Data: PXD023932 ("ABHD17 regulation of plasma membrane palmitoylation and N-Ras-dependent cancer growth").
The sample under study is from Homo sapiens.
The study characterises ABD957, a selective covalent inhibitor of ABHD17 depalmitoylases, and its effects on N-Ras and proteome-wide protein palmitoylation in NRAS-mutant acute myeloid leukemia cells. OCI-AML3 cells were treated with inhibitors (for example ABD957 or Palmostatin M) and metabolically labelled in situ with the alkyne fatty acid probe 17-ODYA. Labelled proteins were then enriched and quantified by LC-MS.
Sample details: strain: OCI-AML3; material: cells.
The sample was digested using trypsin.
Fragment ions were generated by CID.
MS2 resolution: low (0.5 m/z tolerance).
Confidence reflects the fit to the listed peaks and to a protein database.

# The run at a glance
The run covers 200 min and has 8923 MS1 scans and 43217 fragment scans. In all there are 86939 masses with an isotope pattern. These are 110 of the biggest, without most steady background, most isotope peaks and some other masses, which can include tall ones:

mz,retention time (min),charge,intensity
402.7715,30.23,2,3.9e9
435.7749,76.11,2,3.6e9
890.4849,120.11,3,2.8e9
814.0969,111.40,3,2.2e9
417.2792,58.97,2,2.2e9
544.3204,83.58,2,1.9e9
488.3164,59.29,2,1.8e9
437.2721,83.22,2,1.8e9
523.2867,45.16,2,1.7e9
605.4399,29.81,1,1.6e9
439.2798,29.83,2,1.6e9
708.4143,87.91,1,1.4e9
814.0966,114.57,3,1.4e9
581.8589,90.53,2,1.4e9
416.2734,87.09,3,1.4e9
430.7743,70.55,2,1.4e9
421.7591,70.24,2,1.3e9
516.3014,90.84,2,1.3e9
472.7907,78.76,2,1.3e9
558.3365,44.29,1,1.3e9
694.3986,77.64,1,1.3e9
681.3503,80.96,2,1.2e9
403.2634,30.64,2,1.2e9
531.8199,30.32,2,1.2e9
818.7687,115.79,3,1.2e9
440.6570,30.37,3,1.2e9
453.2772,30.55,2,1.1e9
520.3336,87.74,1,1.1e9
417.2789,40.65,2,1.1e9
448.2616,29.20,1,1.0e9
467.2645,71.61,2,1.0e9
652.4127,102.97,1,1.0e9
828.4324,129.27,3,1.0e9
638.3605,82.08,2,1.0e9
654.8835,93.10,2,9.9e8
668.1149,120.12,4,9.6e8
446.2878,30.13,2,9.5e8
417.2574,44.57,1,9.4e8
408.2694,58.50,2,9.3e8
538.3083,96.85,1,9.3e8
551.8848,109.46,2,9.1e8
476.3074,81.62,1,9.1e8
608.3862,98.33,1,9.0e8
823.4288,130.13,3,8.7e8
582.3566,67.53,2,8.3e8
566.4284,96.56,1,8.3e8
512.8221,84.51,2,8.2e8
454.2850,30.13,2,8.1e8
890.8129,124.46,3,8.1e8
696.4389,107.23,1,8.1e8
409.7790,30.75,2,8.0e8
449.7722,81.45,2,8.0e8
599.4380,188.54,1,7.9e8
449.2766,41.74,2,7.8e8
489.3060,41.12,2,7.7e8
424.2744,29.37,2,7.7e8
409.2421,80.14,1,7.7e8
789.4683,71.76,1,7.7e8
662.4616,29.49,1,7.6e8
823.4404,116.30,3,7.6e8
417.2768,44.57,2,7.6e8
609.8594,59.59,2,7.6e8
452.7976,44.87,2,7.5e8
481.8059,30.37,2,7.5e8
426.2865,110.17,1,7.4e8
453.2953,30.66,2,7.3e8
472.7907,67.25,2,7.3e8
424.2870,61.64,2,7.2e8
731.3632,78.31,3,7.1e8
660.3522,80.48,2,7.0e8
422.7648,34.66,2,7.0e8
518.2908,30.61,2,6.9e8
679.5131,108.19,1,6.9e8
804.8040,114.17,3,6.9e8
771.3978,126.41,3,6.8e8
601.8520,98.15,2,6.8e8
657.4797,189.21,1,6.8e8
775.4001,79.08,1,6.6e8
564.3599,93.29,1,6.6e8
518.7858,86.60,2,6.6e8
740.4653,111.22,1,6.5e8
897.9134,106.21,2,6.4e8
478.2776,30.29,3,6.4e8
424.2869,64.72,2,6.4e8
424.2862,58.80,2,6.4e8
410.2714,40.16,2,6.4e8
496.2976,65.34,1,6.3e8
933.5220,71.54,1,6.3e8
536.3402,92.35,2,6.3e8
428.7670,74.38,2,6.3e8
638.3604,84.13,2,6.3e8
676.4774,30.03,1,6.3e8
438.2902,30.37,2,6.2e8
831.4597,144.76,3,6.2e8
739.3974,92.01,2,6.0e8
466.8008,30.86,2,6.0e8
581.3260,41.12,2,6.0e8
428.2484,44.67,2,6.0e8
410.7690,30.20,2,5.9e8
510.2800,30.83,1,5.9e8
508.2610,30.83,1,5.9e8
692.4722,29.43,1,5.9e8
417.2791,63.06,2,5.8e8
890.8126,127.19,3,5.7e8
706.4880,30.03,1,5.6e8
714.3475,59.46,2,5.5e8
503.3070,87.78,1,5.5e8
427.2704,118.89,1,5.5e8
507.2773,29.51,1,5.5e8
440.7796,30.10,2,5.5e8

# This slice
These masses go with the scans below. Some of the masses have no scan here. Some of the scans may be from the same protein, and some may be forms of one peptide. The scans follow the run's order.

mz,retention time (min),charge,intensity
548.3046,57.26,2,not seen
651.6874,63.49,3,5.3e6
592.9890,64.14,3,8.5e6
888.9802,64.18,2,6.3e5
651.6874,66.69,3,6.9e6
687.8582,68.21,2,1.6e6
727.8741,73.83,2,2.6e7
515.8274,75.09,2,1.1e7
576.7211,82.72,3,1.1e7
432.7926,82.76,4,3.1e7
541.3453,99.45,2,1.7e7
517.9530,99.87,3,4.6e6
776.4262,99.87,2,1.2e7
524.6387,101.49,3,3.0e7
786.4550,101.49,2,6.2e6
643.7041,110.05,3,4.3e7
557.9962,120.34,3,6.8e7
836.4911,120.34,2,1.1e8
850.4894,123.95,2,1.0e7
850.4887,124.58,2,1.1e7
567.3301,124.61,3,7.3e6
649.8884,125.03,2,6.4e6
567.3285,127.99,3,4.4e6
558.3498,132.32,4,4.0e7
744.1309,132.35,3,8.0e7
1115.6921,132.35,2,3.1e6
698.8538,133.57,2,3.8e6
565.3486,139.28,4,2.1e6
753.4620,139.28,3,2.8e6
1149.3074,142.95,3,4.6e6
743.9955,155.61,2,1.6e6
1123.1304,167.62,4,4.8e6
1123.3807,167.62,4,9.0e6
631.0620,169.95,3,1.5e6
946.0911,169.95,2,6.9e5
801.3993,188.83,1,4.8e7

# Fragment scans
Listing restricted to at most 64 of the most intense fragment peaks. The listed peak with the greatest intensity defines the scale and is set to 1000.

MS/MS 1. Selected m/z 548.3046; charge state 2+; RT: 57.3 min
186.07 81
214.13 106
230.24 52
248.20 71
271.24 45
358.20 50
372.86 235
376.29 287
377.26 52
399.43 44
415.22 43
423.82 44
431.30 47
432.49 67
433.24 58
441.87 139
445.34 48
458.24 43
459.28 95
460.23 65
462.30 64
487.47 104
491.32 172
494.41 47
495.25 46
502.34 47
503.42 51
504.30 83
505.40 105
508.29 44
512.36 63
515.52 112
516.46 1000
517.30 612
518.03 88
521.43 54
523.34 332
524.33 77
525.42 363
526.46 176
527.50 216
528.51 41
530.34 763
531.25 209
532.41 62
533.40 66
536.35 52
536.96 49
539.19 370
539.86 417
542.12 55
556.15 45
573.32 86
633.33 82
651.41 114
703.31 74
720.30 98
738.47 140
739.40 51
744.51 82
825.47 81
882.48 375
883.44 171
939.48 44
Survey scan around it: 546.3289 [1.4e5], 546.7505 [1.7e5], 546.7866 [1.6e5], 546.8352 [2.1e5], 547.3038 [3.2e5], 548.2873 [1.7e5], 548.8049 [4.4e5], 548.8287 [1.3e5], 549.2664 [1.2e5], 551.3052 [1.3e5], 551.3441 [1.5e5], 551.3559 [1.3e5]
Likeliest peptide: NVGSSQFK(tmt) [99%]
Source protein: Pseudouridylate synthase 1 homolog (PUS1, Q9Y606)
Interpreted peaks:
186.07,a_2
214.13,b_2
271.24,b_3
358.20,b_4
376.29,y_1
377.26,y_1+i
441.87,y_6^2
445.34,b_5
491.32,y_7^2
505.40,y_2-H2O
523.34,y_2
524.33,y_2+i
539.19,precursor-H2O^2
556.15,b_6-NH3
573.32,b_6
633.33,y_3-H2O
651.41,y_3
703.31,b_7-NH3
720.30,b_7
738.47,y_4
739.40,y_4+i
825.47,y_5
882.48,y_6
883.44,y_6+i

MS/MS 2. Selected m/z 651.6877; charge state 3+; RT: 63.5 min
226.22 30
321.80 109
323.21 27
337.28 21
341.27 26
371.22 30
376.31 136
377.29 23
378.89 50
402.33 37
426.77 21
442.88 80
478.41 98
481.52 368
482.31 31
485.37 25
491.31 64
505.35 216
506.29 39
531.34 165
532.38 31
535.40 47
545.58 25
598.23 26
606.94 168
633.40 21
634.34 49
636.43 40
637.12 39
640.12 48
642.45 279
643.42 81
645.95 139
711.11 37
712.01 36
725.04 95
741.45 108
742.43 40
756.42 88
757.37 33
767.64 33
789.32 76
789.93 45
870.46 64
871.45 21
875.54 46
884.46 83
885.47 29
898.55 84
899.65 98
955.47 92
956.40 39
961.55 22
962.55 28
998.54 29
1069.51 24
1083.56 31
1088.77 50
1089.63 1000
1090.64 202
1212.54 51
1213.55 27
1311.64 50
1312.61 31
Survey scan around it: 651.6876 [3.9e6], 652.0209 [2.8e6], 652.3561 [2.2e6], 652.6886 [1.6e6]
Likeliest peptide: (tmt)-TAT(fo)PQQAQEVHEK(tmt) [65%]; or (tmt)-T(fo)ATPQQAQEVHEK(tmt) [20%]
Localization is not certain.
Source protein: Triosephosphate isomerase (TPI1, P60174)
Interpreted peaks under the best match:
321.80,y_3^2
371.22,y_4^2
376.31,y_1
377.29,y_1+i
402.33,b_2
442.88,b_6^2 or y_9^3
478.41,b_7^2
505.35,y_2
506.29,y_2+i
531.34,b_3
532.38,b_3+i
535.40,y_7^2
606.94,b_9^2
642.45,y_3
643.42,y_3+i
645.95,precursor-H2O^3
725.04,b_11^2
741.45,y_4
742.43,y_4+i
756.42,b_5
757.37,b_5+i
789.32,b_12^2
870.46,y_5
871.45,y_5+i
884.46,b_6
885.47,b_6+i
955.47,b_7
956.40,b_7+i
998.54,y_6
1069.51,y_7
1083.56,b_8
1212.54,b_9
1213.55,b_9+i
1311.64,b_10
1312.61,b_10+i

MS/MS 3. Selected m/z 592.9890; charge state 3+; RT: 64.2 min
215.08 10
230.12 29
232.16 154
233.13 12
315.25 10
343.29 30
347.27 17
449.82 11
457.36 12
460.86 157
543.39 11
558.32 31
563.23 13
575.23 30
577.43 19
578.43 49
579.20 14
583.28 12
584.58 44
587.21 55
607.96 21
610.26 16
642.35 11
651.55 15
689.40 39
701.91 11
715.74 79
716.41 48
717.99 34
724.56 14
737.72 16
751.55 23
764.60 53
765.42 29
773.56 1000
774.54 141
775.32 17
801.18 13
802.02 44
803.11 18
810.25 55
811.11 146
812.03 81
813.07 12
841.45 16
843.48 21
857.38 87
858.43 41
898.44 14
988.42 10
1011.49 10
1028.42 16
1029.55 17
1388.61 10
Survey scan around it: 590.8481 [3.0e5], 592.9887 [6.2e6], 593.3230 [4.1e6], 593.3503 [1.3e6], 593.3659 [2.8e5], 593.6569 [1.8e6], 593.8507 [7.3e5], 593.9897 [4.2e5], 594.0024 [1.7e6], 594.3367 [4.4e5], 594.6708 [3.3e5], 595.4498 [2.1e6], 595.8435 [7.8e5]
Likeliest peptide: (tmt)-LNTPSDK(tmt)SEDGR [99%]
Source protein: Transmembrane protein 70, mitochondrial (TMEM70, Q9BUB7)
Interpreted peaks:
232.16,y_2
343.29,b_1
460.86,y_6^2
558.32,b_3
587.21,precursor-H2O^3
607.96,b_7^2
715.74,b_9^2
717.99,y_11^2
764.60,b_10-H2O^2
773.56,b_10^2
802.02,b_11^2
857.38,b_6
858.43,b_6+i

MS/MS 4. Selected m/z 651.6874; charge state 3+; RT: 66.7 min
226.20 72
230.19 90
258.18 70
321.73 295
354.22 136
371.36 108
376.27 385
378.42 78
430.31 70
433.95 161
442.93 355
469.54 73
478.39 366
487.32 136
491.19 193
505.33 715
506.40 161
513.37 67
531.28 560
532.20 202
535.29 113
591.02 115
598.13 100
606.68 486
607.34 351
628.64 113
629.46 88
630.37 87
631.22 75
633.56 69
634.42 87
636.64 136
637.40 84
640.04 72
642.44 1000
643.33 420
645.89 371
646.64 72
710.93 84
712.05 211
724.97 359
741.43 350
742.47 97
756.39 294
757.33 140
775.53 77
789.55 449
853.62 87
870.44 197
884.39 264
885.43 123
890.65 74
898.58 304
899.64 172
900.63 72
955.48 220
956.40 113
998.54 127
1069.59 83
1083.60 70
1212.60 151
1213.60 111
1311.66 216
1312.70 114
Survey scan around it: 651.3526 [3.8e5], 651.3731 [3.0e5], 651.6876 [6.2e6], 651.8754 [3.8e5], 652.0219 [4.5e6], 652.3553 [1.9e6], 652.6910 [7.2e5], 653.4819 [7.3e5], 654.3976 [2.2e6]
Likeliest peptide: (tmt)-T(fo)ATPQQAQEVHEK(tmt) [70%]; or (tmt)-TAT(fo)PQQAQEVHEK(tmt) [20%]
Localization is not certain.
Source protein: Triosephosphate isomerase (TPI1, P60174)
Interpreted peaks under the best match:
321.73,y_3^2
371.36,y_4^2
376.27,y_1
430.31,b_2
433.95,b_6-H2O^2
442.93,b_6^2
478.39,b_7^2
487.32,y_2-H2O
505.33,y_2
506.40,y_2+i
513.37,b_3-H2O
531.28,b_3
532.20,b_3+i
535.29,y_7^2
606.68,b_9^2
642.44,y_3
643.33,y_3+i
645.89,precursor-H2O^3
712.05,y_10^2
724.97,b_11^2
741.43,y_4
742.47,y_4+i
756.39,b_5
757.33,b_5+i
789.55,b_12^2
870.44,y_5
884.39,b_6
885.43,b_6+i
955.48,b_7
956.40,b_7+i
998.54,y_6
1069.59,y_7
1083.60,b_8
1212.60,b_9
1213.60,b_9+i
1311.66,b_10
1312.70,b_10+i

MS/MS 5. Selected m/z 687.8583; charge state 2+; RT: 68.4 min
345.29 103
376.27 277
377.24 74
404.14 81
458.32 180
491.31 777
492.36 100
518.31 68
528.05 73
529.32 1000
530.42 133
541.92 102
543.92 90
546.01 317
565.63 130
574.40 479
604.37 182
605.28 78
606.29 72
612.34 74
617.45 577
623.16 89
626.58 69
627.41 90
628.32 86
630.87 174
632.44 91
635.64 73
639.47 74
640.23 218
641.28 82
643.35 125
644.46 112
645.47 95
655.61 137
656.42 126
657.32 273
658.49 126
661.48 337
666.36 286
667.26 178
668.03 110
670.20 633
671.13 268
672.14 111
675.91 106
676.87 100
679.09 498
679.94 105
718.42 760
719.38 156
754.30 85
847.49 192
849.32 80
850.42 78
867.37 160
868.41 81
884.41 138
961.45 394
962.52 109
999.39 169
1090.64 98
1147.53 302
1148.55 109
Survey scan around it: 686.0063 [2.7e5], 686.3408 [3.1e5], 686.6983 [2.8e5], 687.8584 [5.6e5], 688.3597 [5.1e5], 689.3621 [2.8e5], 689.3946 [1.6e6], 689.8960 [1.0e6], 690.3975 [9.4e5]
Likeliest peptide: NIGENEGGIDK(tmt) [99%]
Source protein: 1,4-alpha-glucan-branching enzyme (GBE1, Q04446)
Interpreted peaks:
376.27,y_1
377.24,y_1+i
491.31,y_2
492.36,y_2+i
546.01,y_8^2
574.40,y_9^2
604.37,y_3
605.28,y_3+i
630.87,y_10^2
640.23,b_6-NH3
641.28,b_6-NH3+i
643.35,y_4-H2O
657.32,b_6
658.49,b_6+i
661.48,y_4
679.09,precursor-H2O^2
718.42,y_5
719.38,y_5+i
754.30,b_8-NH3
847.49,y_6
867.37,b_9-NH3
868.41,b_9-NH3+i
884.41,b_9
961.45,y_7
962.52,y_7+i
999.39,b_10
1090.64,y_8
1147.53,y_9
1148.55,y_9+i

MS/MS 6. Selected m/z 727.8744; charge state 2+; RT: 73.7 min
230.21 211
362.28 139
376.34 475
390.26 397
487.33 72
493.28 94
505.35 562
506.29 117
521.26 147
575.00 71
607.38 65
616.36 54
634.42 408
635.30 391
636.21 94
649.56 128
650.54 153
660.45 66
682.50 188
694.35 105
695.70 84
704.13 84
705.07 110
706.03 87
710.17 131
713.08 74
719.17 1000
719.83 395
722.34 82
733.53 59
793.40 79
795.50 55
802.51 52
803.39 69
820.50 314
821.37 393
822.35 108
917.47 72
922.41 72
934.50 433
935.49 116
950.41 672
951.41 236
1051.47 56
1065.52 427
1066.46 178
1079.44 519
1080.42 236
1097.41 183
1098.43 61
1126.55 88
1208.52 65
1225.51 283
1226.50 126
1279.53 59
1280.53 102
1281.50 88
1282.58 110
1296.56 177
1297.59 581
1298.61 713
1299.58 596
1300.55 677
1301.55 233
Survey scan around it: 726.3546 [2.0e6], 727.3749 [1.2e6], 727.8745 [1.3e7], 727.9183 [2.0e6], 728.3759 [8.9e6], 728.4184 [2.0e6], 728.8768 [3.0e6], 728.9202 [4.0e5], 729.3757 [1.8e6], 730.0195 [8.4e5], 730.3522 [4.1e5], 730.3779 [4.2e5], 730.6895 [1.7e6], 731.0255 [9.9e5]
Likeliest peptide: (tmt)-C(cam)MNSVEEK(tmt) [99%]
Source protein: Lysosomal-associated transmembrane protein 5 (LAPTM5, Q13571)
Interpreted peaks:
362.28,a_1
376.34,y_1
390.26,b_1
487.33,y_2-H2O
493.28,a_2
505.35,y_2
506.29,y_2+i
521.26,b_2
607.38,a_3
616.36,y_3-H2O
634.42,y_3
694.35,a_4
719.17,precursor-H2O^2
719.83,precursor-NH3^2
722.34,b_4
733.53,y_4
793.40,a_5
802.51,y_5-H2O
820.50,y_5
821.37,b_5
822.35,b_5+i
917.47,y_6-NH3
922.41,a_6
934.50,y_6
935.49,y_6+i
950.41,b_6
951.41,b_6+i
1051.47,a_7
1065.52,y_7
1066.46,y_7+i
1079.44,b_7
1080.42,b_7+i

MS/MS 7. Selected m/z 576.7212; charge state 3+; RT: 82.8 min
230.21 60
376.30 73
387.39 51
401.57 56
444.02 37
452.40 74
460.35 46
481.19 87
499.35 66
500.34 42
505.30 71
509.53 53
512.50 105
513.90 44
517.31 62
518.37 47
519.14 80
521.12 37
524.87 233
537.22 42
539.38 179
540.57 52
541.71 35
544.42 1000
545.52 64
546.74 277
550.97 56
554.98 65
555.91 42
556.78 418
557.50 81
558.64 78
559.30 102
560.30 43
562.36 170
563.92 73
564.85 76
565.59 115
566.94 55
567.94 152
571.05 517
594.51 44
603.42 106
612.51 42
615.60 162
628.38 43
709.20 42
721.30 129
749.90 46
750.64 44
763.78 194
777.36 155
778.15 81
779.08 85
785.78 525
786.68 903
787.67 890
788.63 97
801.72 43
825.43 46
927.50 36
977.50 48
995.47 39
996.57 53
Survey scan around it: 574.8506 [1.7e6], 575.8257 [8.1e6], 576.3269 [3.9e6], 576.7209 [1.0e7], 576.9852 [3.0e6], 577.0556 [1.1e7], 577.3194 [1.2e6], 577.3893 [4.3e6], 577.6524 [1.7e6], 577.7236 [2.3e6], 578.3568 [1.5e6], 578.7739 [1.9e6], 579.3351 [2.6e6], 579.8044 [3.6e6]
Likeliest peptide: (tmt)-K(tmt)TLAK(tmt)PNIR [90%]
Source protein: Trifunctional enzyme subunit beta, mitochondrial (HADHB, P55084)
Interpreted peaks:
481.19,b_7^3
499.35,y_4
559.30,a_1
562.36,y_8-H2O^2
571.05,precursor-H2O^3
615.60,b_5^2
721.30,b_7^2
777.36,b_8^2
801.72,b_3
927.50,y_6

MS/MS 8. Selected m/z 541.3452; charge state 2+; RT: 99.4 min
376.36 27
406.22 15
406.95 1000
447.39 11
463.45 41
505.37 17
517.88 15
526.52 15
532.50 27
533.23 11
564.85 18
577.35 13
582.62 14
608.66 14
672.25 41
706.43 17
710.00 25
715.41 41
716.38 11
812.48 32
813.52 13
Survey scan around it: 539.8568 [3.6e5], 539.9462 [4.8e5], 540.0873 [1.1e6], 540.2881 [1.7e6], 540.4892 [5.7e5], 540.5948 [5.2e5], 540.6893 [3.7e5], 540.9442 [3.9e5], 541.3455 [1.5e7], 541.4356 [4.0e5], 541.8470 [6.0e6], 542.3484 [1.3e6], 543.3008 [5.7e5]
Likeliest peptide: VGLPPLEK(tmt) [99%]
Source protein: Trifunctional enzyme subunit beta, mitochondrial (HADHB, P55084)
Interpreted peaks:
376.36,y_1
406.95,y_5^2
463.45,y_6^2
532.50,precursor-H2O^2
577.35,b_6
706.43,b_7
715.41,y_4
716.38,y_4+i
812.48,y_5
813.52,y_5+i

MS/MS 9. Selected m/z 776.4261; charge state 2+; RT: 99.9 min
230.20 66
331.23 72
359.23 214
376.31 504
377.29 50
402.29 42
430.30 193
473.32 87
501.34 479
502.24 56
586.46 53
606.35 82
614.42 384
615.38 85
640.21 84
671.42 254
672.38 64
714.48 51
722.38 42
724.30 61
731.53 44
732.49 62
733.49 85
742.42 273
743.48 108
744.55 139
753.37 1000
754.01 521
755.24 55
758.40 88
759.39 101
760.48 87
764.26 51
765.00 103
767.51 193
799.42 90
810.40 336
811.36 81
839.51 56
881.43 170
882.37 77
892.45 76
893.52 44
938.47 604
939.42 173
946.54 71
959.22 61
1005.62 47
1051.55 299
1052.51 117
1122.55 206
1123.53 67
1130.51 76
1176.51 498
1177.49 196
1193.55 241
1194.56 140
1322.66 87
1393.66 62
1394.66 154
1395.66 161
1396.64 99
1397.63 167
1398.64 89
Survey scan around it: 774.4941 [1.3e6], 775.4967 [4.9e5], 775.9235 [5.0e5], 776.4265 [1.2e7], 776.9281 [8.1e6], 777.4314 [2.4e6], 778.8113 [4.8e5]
Likeliest peptide: (tmt)-EAALGAGFS(fo)DK(tmt) [85%]
Source protein: Trifunctional enzyme subunit beta, mitochondrial (HADHB, P55084)
Interpreted peaks:
331.23,a_1
359.23,b_1
376.31,y_1
377.29,y_1+i
402.29,a_2
430.30,b_2
473.32,a_3 or y_2-H2O
501.34,b_3
502.24,b_3+i
586.46,a_4
606.35,y_3
614.42,b_4
615.38,b_4+i
671.42,b_5
672.38,b_5+i
714.48,a_6
724.30,b_6-H2O
742.42,b_6
743.48,b_6+i
753.37,y_4
767.51,precursor-H2O^2
799.42,b_7
810.40,y_5
811.36,y_5+i
881.43,y_6
882.37,y_6+i
938.47,y_7
939.42,y_7+i
946.54,b_8
1051.55,y_8
1052.51,y_8+i
1122.55,y_9
1123.53,y_9+i
1176.51,b_10
1177.49,b_10+i
1193.55,y_10
1194.56,y_10+i

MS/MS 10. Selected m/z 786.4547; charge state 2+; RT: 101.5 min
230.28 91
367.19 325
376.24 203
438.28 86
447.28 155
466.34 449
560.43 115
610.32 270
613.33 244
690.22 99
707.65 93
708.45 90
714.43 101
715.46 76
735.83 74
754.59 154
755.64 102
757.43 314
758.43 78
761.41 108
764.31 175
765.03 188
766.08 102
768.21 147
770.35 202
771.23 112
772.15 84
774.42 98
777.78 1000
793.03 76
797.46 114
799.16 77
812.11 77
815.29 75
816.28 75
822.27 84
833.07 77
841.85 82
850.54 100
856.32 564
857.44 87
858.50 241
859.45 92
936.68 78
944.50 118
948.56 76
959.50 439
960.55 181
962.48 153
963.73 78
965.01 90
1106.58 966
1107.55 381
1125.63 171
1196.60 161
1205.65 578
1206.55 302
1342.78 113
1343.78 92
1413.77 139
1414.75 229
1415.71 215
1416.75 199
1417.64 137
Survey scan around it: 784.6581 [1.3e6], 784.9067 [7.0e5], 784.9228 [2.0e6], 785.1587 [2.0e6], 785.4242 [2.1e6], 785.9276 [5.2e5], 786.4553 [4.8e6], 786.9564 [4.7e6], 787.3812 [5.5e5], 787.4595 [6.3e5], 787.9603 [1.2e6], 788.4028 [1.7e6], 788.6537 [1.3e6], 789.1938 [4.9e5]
Likeliest peptide: (tmt)-HVFTTFYAK(tmt) [99%]
Source protein: Transmembrane protein 70, mitochondrial (TMEM70, Q9BUB7)
Interpreted peaks:
367.19,b_1
376.24,y_1
438.28,a_2
447.28,y_2
466.34,b_2
610.32,y_3
613.33,b_3
714.43,b_4
757.43,y_4
758.43,y_4+i
777.78,precursor-H2O^2
797.46,b_5-H2O
815.29,b_5
858.50,y_5
859.45,y_5+i
944.50,b_6-H2O
959.50,y_6
960.55,y_6+i
962.48,b_6
1106.58,y_7
1107.55,y_7+i
1125.63,b_7
1196.60,b_8
1205.65,y_8
1206.55,y_8+i

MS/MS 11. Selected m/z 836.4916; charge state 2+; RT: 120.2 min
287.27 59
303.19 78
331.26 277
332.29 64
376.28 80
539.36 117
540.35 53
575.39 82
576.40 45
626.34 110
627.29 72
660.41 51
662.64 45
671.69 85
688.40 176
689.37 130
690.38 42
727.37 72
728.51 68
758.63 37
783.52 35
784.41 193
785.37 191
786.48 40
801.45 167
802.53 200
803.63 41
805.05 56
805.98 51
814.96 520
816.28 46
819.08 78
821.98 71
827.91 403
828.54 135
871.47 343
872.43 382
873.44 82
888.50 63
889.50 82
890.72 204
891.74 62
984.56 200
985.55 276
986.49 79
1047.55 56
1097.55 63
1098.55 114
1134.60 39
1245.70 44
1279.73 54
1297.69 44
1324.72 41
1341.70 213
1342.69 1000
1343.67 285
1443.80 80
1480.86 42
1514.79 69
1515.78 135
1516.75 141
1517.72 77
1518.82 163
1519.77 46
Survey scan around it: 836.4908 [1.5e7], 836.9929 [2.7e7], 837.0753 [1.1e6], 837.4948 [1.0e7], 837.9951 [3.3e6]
Likeliest peptide: (tmt)-TPFLLSGTSYK(tmt) [99%]
Source protein: Trifunctional enzyme subunit beta, mitochondrial (HADHB, P55084)
Interpreted peaks:
303.19,a_1
331.26,b_1
376.28,y_1
539.36,y_2
540.35,y_2+i
575.39,b_3
626.34,y_3
660.41,a_4
671.69,y_10^2
688.40,b_4
727.37,y_4
783.52,b_5-H2O
784.41,y_5
801.45,b_5
827.91,precursor-H2O^2
871.47,y_6
888.50,b_6
984.56,y_7
1097.55,y_8
1324.72,y_10-NH3
1341.70,y_10

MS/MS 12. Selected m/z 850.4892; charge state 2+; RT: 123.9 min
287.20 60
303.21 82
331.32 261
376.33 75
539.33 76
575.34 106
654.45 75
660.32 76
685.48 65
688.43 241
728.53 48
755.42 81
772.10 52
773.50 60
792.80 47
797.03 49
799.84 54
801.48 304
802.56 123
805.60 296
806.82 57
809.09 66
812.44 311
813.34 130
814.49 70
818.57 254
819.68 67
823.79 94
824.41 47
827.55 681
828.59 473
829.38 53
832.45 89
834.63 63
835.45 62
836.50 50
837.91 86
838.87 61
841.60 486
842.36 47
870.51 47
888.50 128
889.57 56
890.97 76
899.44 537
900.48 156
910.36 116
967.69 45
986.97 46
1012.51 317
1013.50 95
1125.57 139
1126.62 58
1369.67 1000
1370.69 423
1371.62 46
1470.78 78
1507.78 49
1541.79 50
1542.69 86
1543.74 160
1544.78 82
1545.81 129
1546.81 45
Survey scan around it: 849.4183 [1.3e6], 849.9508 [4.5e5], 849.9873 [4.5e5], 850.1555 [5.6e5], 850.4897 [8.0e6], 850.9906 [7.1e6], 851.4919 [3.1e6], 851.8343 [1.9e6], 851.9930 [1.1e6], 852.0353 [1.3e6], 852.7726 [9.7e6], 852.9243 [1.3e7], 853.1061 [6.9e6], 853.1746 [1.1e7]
Against scan 11, the neutral mass is about 28.00 Da heavier. Recurring here: scan 11's b_1, b_3, b_4, b_5, b_6, y_1 and y_2. Shifted by that mass: scan 11's y_3 to 654.45, y_4 to 755.42, y_5 to 812.44, y_6 to 899.44, y_7 to 1012.51.
Likeliest peptide: (tmt)-TPFLLSGTS(fo)YK(tmt) [80%]; or (tmt)-TPFLLSGT(fo)SYK(tmt) [10%]
Localization is not certain.
Source protein: Trifunctional enzyme subunit beta, mitochondrial (HADHB, P55084)
Interpreted peaks under the best match:
303.21,a_1
331.32,b_1
376.33,y_1
539.33,y_2
575.34,b_3
654.45,y_3
660.32,a_4
685.48,y_10^2
688.43,b_4
755.42,y_4
773.50,a_5
801.48,b_5
802.56,b_5+i
812.44,y_5
813.34,y_5+i
841.60,precursor-H2O^2
870.51,b_6-H2O
888.50,b_6
889.57,b_6+i
899.44,y_6
900.48,y_6+i
1012.51,y_7
1013.50,y_7+i
1125.57,y_8
1126.62,y_8+i
1369.67,y_10
1370.69,y_10+i

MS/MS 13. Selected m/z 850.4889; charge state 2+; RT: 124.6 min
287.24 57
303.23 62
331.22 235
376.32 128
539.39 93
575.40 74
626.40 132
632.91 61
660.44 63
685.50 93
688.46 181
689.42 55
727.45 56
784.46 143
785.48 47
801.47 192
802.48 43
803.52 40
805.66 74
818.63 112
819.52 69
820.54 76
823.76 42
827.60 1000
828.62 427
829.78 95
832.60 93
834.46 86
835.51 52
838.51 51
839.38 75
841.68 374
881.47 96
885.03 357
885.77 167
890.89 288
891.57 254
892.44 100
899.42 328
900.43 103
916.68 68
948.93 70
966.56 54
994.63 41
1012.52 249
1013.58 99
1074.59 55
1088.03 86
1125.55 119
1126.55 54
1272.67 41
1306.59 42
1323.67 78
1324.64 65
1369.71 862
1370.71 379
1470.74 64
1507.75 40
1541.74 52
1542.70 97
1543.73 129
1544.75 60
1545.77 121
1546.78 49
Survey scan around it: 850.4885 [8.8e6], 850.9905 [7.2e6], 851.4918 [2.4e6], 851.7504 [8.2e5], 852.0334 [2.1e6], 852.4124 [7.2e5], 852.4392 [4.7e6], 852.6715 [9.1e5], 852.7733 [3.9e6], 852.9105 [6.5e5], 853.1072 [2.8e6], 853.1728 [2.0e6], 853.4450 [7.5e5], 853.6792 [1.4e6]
Relative to scan 11, the neutral mass is about 27.99 Da heavier. Shared peaks include that scan's b_3, b_4, b_5, y_1, y_2, y_3, y_4 and y_5. Shifted by that mass: that scan's b_6 to 916.68, y_6 to 899.42, y_7 to 1012.52, y_8 to 1125.55, y_10 to 1369.71.
Likeliest peptide: (tmt)-TPFLLS(fo)GTSYK(tmt) [90%]
Source protein: Trifunctional enzyme subunit beta, mitochondrial (HADHB, P55084)
Interpreted peaks:
303.23,a_1
331.22,b_1
376.32,y_1
539.39,y_2
575.40,b_3
626.40,y_3
660.44,a_4
685.50,y_10^2
688.46,b_4
689.42,b_4+i
727.45,y_4
784.46,y_5
785.48,y_5+i
801.47,b_5
802.48,b_5+i
841.68,precursor-H2O^2
881.47,y_6-H2O
899.42,y_6
900.43,y_6+i
916.68,b_6
994.63,y_7-H2O
1012.52,y_7
1013.58,y_7+i
1074.59,b_8
1125.55,y_8
1126.55,y_8+i
1272.67,y_9
1306.59,b_10-H2O
1324.64,b_10
1369.71,y_10
1370.71,y_10+i

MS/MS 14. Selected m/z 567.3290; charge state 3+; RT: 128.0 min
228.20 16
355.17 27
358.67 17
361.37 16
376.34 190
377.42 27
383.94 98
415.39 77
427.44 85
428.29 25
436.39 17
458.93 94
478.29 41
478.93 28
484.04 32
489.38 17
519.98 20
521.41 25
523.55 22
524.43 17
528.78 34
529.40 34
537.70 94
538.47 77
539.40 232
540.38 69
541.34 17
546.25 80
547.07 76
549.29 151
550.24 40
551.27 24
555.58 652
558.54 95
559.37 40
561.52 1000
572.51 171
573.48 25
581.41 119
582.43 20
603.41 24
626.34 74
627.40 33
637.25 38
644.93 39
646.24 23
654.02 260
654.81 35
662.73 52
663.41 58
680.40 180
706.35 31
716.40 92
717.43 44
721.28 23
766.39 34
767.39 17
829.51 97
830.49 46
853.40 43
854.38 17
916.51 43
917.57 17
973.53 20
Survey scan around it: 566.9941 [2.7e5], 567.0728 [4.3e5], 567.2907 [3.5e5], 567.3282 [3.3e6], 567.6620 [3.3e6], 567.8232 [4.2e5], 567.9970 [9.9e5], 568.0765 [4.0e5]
Same neutral mass as scan 13, at another charge, but 3 min later. A modification may sit on another residue here, which would move the fragments between the two sites. Shared peaks include that scan's b_6, y_1, y_2 and y_3.
Likeliest peptide: (tmt)-T(fo)PFLLSGTSYK(tmt) [80%]
Source protein: Trifunctional enzyme subunit beta, mitochondrial (HADHB, P55084), if the peptide is right
Interpreted peaks:
376.34,y_1
377.42,y_1+i
383.94,y_5-H2O^2
415.39,b_5^2
427.44,y_6-H2O^2
458.93,b_6^2
478.29,b_7-H2O^2
537.70,b_8^2
539.40,y_2
540.38,y_2+i
549.29,y_8^2
561.52,precursor-H2O^3
572.51,b_9-H2O^2
581.41,b_9^2
603.41,b_3
626.34,y_3
627.40,y_3+i
654.02,b_10-H2O^2
716.40,b_4
717.43,b_4+i
766.39,y_5-H2O
767.39,y_5-H2O+i
829.51,b_5
830.49,b_5+i
916.51,b_6
917.57,b_6+i
973.53,b_7

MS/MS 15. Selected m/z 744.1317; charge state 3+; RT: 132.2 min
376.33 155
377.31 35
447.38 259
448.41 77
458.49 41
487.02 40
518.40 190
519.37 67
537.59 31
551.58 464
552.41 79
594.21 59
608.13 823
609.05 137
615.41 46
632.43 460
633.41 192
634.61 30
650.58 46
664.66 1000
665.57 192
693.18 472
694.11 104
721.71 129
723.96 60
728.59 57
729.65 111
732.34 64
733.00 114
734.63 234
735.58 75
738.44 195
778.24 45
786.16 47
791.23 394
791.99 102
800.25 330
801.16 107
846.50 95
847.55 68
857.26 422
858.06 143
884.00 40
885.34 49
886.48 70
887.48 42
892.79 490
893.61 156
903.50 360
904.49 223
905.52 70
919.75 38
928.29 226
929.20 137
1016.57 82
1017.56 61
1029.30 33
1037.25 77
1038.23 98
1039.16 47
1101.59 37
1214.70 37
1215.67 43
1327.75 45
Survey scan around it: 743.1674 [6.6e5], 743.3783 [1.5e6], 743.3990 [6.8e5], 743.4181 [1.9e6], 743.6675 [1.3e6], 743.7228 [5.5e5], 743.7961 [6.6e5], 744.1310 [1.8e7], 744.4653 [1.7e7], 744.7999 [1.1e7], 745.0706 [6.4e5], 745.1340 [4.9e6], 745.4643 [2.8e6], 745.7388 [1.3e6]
Likeliest peptide: (tmt)-K(tmt)QSLGELIGTLNAAK(tmt) [99%]
Source protein: Triosephosphate isomerase (TPI1, P60174)
Interpreted peaks:
376.33,y_1
377.31,y_1+i
447.38,y_2
448.41,y_2+i
458.49,b_4^2
487.02,b_5^2
518.40,y_3
519.37,y_3+i
551.58,b_6^2
608.13,b_7^2
615.41,y_4-NH3
632.43,y_4
633.41,y_4+i
664.66,b_8^2
693.18,b_9^2
734.63,b_10-H2O^2
738.44,precursor-H2O^3
791.23,b_11-H2O^2
800.25,b_11^2
846.50,y_6
857.26,b_12^2
892.79,b_13^2
903.50,y_7
904.49,y_7+i
928.29,b_14^2
1016.57,y_8
1017.56,y_8+i
1101.59,b_6
1214.70,b_7
1327.75,b_8

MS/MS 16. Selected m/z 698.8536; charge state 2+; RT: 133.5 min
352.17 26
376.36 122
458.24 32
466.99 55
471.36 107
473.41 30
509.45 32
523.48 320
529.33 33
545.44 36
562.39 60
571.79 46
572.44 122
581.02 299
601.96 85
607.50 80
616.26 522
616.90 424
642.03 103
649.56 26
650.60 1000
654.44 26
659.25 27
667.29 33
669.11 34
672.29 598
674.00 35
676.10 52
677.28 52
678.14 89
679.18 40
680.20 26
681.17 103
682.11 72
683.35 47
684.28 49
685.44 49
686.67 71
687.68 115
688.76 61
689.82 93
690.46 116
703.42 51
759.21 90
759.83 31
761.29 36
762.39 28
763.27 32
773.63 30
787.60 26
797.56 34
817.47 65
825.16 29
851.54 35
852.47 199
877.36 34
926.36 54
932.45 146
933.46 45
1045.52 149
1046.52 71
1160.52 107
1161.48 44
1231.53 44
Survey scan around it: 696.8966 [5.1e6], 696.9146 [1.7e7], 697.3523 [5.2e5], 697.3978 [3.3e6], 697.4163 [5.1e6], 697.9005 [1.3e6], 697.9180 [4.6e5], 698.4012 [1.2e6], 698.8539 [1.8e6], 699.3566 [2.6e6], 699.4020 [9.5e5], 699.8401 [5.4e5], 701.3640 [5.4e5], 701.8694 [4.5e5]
Likeliest peptide: (tmt)-AGLTMNDIDAF [90%]
Source protein: Trifunctional enzyme subunit beta, mitochondrial (HADHB, P55084)
Interpreted peaks:
352.17,y_3
471.36,b_3
572.44,b_4
677.28,y_6-NH3
689.82,precursor-H2O^2
703.42,b_5
817.47,b_6
926.36,y_8
932.45,b_7
933.46,b_7+i
1045.52,b_8
1046.52,b_8+i
1160.52,b_9
1161.48,b_9+i
1231.53,b_10

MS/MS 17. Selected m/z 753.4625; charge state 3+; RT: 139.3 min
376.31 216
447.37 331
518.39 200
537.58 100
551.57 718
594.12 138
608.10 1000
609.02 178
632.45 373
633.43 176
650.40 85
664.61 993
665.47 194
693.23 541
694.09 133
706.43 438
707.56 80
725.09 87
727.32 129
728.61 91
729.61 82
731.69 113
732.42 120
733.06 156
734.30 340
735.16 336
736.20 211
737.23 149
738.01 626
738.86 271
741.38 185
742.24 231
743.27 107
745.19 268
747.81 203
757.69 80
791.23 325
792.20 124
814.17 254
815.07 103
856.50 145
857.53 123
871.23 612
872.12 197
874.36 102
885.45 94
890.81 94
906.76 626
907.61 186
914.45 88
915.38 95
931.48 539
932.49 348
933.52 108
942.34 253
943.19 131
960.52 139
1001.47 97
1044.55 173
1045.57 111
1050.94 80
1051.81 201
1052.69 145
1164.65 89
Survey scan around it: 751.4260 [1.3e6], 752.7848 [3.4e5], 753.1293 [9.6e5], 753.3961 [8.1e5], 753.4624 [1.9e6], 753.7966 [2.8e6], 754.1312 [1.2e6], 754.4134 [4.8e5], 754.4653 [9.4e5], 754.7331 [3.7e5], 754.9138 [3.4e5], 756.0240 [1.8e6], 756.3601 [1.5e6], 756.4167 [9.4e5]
Compared with scan 15, the neutral mass is about 27.99 Da heavier. Recurring here: that scan's b_6^2, b_7^2, b_8^2, b_9^2, y_1, y_2, y_3 and y_4. Shifted by that mass, divided by the ion's charge: that scan's b_11^2 to 814.17, b_12^2 to 871.23, b_13^2 to 906.76, b_14^2 to 942.34, y_7 to 931.48.
Likeliest peptide: (tmt)-K(tmt)QSLGELIGT(fo)LNAAK(tmt) [90%]
Source protein: Triosephosphate isomerase (TPI1, P60174)
Interpreted peaks:
376.31,y_1
447.37,y_2
518.39,y_3
551.57,b_6^2
608.10,b_7^2
632.45,y_4
633.43,y_4+i
664.61,b_8^2
693.23,b_9^2
747.81,precursor-H2O^3
757.69,b_10^2
814.17,b_11^2
856.50,y_6-H2O
871.23,b_12^2
906.76,b_13^2
931.48,y_7
932.49,y_7+i
942.34,b_14^2

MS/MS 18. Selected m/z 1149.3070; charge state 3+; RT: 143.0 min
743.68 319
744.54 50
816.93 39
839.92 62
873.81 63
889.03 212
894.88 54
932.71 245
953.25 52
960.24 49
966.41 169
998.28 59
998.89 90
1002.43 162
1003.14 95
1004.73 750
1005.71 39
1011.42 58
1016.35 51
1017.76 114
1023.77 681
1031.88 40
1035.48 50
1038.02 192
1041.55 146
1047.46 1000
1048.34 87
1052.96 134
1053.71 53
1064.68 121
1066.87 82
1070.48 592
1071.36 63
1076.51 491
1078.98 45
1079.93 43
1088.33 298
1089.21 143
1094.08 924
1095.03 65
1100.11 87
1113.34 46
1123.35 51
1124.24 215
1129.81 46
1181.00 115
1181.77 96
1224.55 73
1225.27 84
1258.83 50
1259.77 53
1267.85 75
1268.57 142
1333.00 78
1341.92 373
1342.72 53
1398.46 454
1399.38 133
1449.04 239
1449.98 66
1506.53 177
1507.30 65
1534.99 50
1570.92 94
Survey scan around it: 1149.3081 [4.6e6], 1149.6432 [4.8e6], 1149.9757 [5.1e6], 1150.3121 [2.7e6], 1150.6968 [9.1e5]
Likeliest peptide: (tmt)-LK(tmt)PAFIK(tmt)PYGTVTAANSSFLTDGASAM [60%]
Source protein: Trifunctional enzyme subunit beta, mitochondrial (HADHB, P55084), if the peptide is right
Interpreted peaks:
743.68,b_7^2
873.81,b_9^2
1002.43,b_12^2
1004.73,b_22^3
1052.96,b_13^2
1088.33,b_14^2
1181.00,b_16^2
1267.85,b_18^2

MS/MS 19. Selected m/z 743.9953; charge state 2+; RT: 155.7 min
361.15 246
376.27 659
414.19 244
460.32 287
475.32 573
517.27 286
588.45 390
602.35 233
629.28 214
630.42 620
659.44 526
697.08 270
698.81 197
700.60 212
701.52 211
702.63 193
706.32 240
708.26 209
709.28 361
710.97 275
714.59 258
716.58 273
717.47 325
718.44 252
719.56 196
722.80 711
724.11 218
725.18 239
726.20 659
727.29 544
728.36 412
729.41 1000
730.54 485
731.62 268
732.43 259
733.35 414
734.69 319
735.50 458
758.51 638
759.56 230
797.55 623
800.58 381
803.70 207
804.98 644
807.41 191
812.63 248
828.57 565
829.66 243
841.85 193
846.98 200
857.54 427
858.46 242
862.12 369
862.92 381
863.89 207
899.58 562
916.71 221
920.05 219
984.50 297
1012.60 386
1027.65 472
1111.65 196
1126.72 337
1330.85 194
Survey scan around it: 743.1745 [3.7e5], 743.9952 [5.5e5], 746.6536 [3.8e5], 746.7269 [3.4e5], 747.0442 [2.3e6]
Likeliest peptide: (tmt)-MVGLVVAIVK(tmt) [99%]
Source protein: Pseudouridylate synthase 1 homolog (PUS1, Q9Y606)
Interpreted peaks:
361.15,b_1
376.27,y_1
460.32,b_2
475.32,y_2
517.27,b_3
588.45,y_3
602.35,a_4
630.42,b_4
659.44,y_4
729.41,b_5
730.54,b_5+i
734.69,precursor-H2O^2
758.51,y_5
759.56,y_5+i
828.57,b_6
829.66,b_6+i
857.54,y_6
858.46,y_6+i
899.58,b_7
1012.60,b_8
1027.65,y_8
1111.65,b_9
1126.72,y_9

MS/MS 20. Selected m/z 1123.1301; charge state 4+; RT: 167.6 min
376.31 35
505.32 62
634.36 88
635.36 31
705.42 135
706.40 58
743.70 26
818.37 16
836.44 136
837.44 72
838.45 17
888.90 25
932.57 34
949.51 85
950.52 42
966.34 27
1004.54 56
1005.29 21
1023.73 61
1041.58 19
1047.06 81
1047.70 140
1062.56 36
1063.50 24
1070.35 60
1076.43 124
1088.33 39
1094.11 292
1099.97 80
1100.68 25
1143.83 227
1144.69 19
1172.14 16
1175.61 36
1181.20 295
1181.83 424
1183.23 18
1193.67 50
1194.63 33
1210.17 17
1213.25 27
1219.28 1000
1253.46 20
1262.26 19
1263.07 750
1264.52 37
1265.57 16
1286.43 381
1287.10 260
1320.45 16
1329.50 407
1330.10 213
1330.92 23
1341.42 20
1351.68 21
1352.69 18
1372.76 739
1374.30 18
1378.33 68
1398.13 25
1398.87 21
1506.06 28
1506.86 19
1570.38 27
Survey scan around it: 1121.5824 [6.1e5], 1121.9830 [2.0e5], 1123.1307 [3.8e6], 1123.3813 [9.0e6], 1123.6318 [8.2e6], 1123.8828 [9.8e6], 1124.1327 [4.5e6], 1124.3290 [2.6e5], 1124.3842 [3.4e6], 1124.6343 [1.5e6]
Likeliest peptide: (tmt)-LK(tmt)PAFIK(tmt)PYGTVTAANSSFLTDGASAMLIMAEEK(tmt) [99%]
Source protein: Trifunctional enzyme subunit beta, mitochondrial (HADHB, P55084)
Interpreted peaks:
376.31,y_1
505.32,y_2
634.36,y_3
635.36,y_3+i
705.42,y_4
706.40,y_4+i
743.70,b_7^2
836.44,y_5
837.44,y_5+i
949.51,y_6
950.52,y_6+i
1047.06,b_24^3
1062.56,y_7
1063.50,y_7+i
1076.43,b_25^3
1088.33,b_14^2
1175.61,y_8-H2O
1181.20,b_16^2 or b_28^3
1286.43,b_31^3
1329.50,b_32^3
1351.68,y_10
1352.69,y_10+i
1372.76,y_25^2
1506.06,b_22^2
1570.38,b_24^2

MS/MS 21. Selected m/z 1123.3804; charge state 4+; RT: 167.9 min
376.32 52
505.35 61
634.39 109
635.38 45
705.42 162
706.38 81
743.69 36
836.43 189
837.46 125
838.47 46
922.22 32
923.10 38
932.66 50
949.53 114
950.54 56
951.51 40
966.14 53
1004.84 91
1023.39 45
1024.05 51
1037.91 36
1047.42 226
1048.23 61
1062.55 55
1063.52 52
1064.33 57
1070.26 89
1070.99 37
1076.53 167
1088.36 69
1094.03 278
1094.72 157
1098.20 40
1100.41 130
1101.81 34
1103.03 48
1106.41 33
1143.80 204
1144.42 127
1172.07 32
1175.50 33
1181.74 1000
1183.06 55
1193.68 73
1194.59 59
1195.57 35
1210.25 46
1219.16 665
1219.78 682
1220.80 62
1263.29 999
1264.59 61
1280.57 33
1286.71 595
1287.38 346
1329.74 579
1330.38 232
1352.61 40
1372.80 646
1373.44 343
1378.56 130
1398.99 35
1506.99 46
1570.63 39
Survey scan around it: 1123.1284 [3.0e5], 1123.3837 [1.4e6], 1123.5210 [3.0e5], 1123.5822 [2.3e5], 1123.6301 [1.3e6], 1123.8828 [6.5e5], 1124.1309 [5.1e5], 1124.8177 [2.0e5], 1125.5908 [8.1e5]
Likeliest peptide: (tmt)-LK(tmt)PAFIK(tmt)PYGTVTAANSSFLTDGASAMLIMAEEK(tmt) with an M+1 precursor [85%]
Source protein: Trifunctional enzyme subunit beta, mitochondrial (HADHB, P55084)
Interpreted peaks:
376.32,y_1
505.35,y_2
634.39,y_3
635.38,y_3+i
705.42,y_4
706.38,y_4+i
743.69,b_7^2
836.43,y_5
837.46,y_5+i
949.53,y_6
950.54,y_6+i
1047.42,b_24^3
1062.55,y_7
1088.36,b_14^2
1219.16,b_29^3
1264.59,y_9
1372.80,y_25^2

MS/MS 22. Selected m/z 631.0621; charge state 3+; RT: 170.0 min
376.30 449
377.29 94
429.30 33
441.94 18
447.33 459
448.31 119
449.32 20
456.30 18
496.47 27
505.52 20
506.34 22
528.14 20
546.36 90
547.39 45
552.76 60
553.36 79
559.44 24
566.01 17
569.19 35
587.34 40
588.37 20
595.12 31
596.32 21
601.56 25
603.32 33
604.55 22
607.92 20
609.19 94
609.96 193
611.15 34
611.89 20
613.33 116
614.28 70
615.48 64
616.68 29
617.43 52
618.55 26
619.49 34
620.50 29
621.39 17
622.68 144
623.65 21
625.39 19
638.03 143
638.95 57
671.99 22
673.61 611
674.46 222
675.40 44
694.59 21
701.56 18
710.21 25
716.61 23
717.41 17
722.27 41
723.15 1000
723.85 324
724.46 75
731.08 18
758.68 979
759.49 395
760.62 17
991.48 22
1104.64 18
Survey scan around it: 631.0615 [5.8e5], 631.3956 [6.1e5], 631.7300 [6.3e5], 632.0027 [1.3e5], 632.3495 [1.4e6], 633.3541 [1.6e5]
Likeliest peptide: (tmt)-LSSLDVFIIGAVAK(tmt) [99%]
Source protein: Peroxisomal membrane protein PMP34 (SLC25A17, O43808)
Interpreted peaks:
376.30,y_1
377.29,y_1+i
429.30,y_2-H2O
447.33,y_2
448.31,y_2+i
496.47,b_7^2
546.36,y_3
609.19,b_9^2
617.43,y_4
618.55,y_4+i
622.68,y_10-H2O^2
638.03,b_10^2
673.61,b_11^2
674.46,y_5
675.40,y_5+i
723.15,b_12^2
758.68,b_13^2
991.48,b_7
1104.64,b_8

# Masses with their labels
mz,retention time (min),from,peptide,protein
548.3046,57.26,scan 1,NVGSSQFK(tmt),PUS1
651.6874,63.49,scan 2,(tmt)-TAT(fo)PQQAQEVHEK(tmt) (site uncertain),TPI1
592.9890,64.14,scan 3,(tmt)-LNTPSDK(tmt)SEDGR,TMEM70
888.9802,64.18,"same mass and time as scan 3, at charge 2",(tmt)-LNTPSDK(tmt)SEDGR,TMEM70
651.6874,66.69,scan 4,(tmt)-T(fo)ATPQQAQEVHEK(tmt) (site uncertain),TPI1
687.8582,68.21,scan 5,NIGENEGGIDK(tmt),GBE1
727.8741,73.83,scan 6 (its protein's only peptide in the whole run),(tmt)-C(cam)MNSVEEK(tmt),LAPTM5 (rests on one peptide)
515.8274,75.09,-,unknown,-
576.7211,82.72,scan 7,(tmt)-K(tmt)TLAK(tmt)PNIR,HADHB
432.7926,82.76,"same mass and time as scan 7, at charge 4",(tmt)-K(tmt)TLAK(tmt)PNIR,HADHB
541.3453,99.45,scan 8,VGLPPLEK(tmt),HADHB
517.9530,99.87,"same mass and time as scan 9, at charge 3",(tmt)-EAALGAGFS(fo)DK(tmt),HADHB
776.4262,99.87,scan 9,(tmt)-EAALGAGFS(fo)DK(tmt),HADHB
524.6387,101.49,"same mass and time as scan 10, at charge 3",(tmt)-HVFTTFYAK(tmt),TMEM70
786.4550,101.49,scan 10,(tmt)-HVFTTFYAK(tmt),TMEM70
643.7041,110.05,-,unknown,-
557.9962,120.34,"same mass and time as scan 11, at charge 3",(tmt)-TPFLLSGTSYK(tmt),HADHB
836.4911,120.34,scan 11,(tmt)-TPFLLSGTSYK(tmt),HADHB
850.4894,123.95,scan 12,(tmt)-TPFLLSGTS(fo)YK(tmt) (site uncertain),HADHB
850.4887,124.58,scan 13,(tmt)-TPFLLS(fo)GTSYK(tmt),HADHB
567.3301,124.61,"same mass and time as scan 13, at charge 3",(tmt)-TPFLLS(fo)GTSYK(tmt),HADHB
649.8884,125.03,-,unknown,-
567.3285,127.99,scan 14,(tmt)-T(fo)PFLLSGTSYK(tmt) (uncertain),"HADHB, if the peptide is right"
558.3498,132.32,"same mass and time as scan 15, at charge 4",(tmt)-K(tmt)QSLGELIGTLNAAK(tmt),TPI1
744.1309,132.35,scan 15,(tmt)-K(tmt)QSLGELIGTLNAAK(tmt),TPI1
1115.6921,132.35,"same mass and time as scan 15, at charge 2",(tmt)-K(tmt)QSLGELIGTLNAAK(tmt),TPI1
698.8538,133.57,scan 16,(tmt)-AGLTMNDIDAF,HADHB
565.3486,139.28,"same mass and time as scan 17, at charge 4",(tmt)-K(tmt)QSLGELIGT(fo)LNAAK(tmt),TPI1
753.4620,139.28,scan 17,(tmt)-K(tmt)QSLGELIGT(fo)LNAAK(tmt),TPI1
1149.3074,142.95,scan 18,(tmt)-LK(tmt)PAFIK(tmt)PYGTVTAANSSFLTDGASAM (uncertain),"HADHB, if the peptide is right"
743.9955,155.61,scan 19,(tmt)-MVGLVVAIVK(tmt),PUS1
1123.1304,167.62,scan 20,(tmt)-LK(tmt)PAFIK(tmt)PYGTVTAANSSFLTDGASAMLIMAEEK(tmt),HADHB
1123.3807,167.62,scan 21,(tmt)-LK(tmt)PAFIK(tmt)PYGTVTAANSSFLTDGASAMLIMAEEK(tmt) with an M+1 precursor,HADHB
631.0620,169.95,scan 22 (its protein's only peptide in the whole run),(tmt)-LSSLDVFIIGAVAK(tmt),SLC25A17 (rests on one peptide)
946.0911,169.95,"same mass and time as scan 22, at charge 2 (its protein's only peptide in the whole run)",(tmt)-LSSLDVFIIGAVAK(tmt),SLC25A17 (rests on one peptide)
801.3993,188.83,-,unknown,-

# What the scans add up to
- Scans 1 and 19: 2 peptides of Pseudouridylate synthase 1 homolog (PUS1, Q9Y606). These scans cover residues 103-110 and 297-306 of its 427 residues.
- Scans 2, 4, 15 and 17: 2 peptides of Triosephosphate isomerase (TPI1, P60174). These scans cover residues 19-33 and 176-188 of its 249 residues.
- Scans 3 and 10: 2 peptides of Transmembrane protein 70, mitochondrial (TMEM70, Q9BUB7). These scans cover residues 82-93 and 207-215 of its 260 residues.
- Scans 7, 8, 9, 11, 12, 13, 16, 20 and 21: 6 peptides of Trifunctional enzyme subunit beta, mitochondrial (HADHB, P55084). These scans cover residues 44-52, 62-72, 118-128, 292-325, 366-376 and 409-416 of its 474 residues. Scans 14 and 18 may belong here too.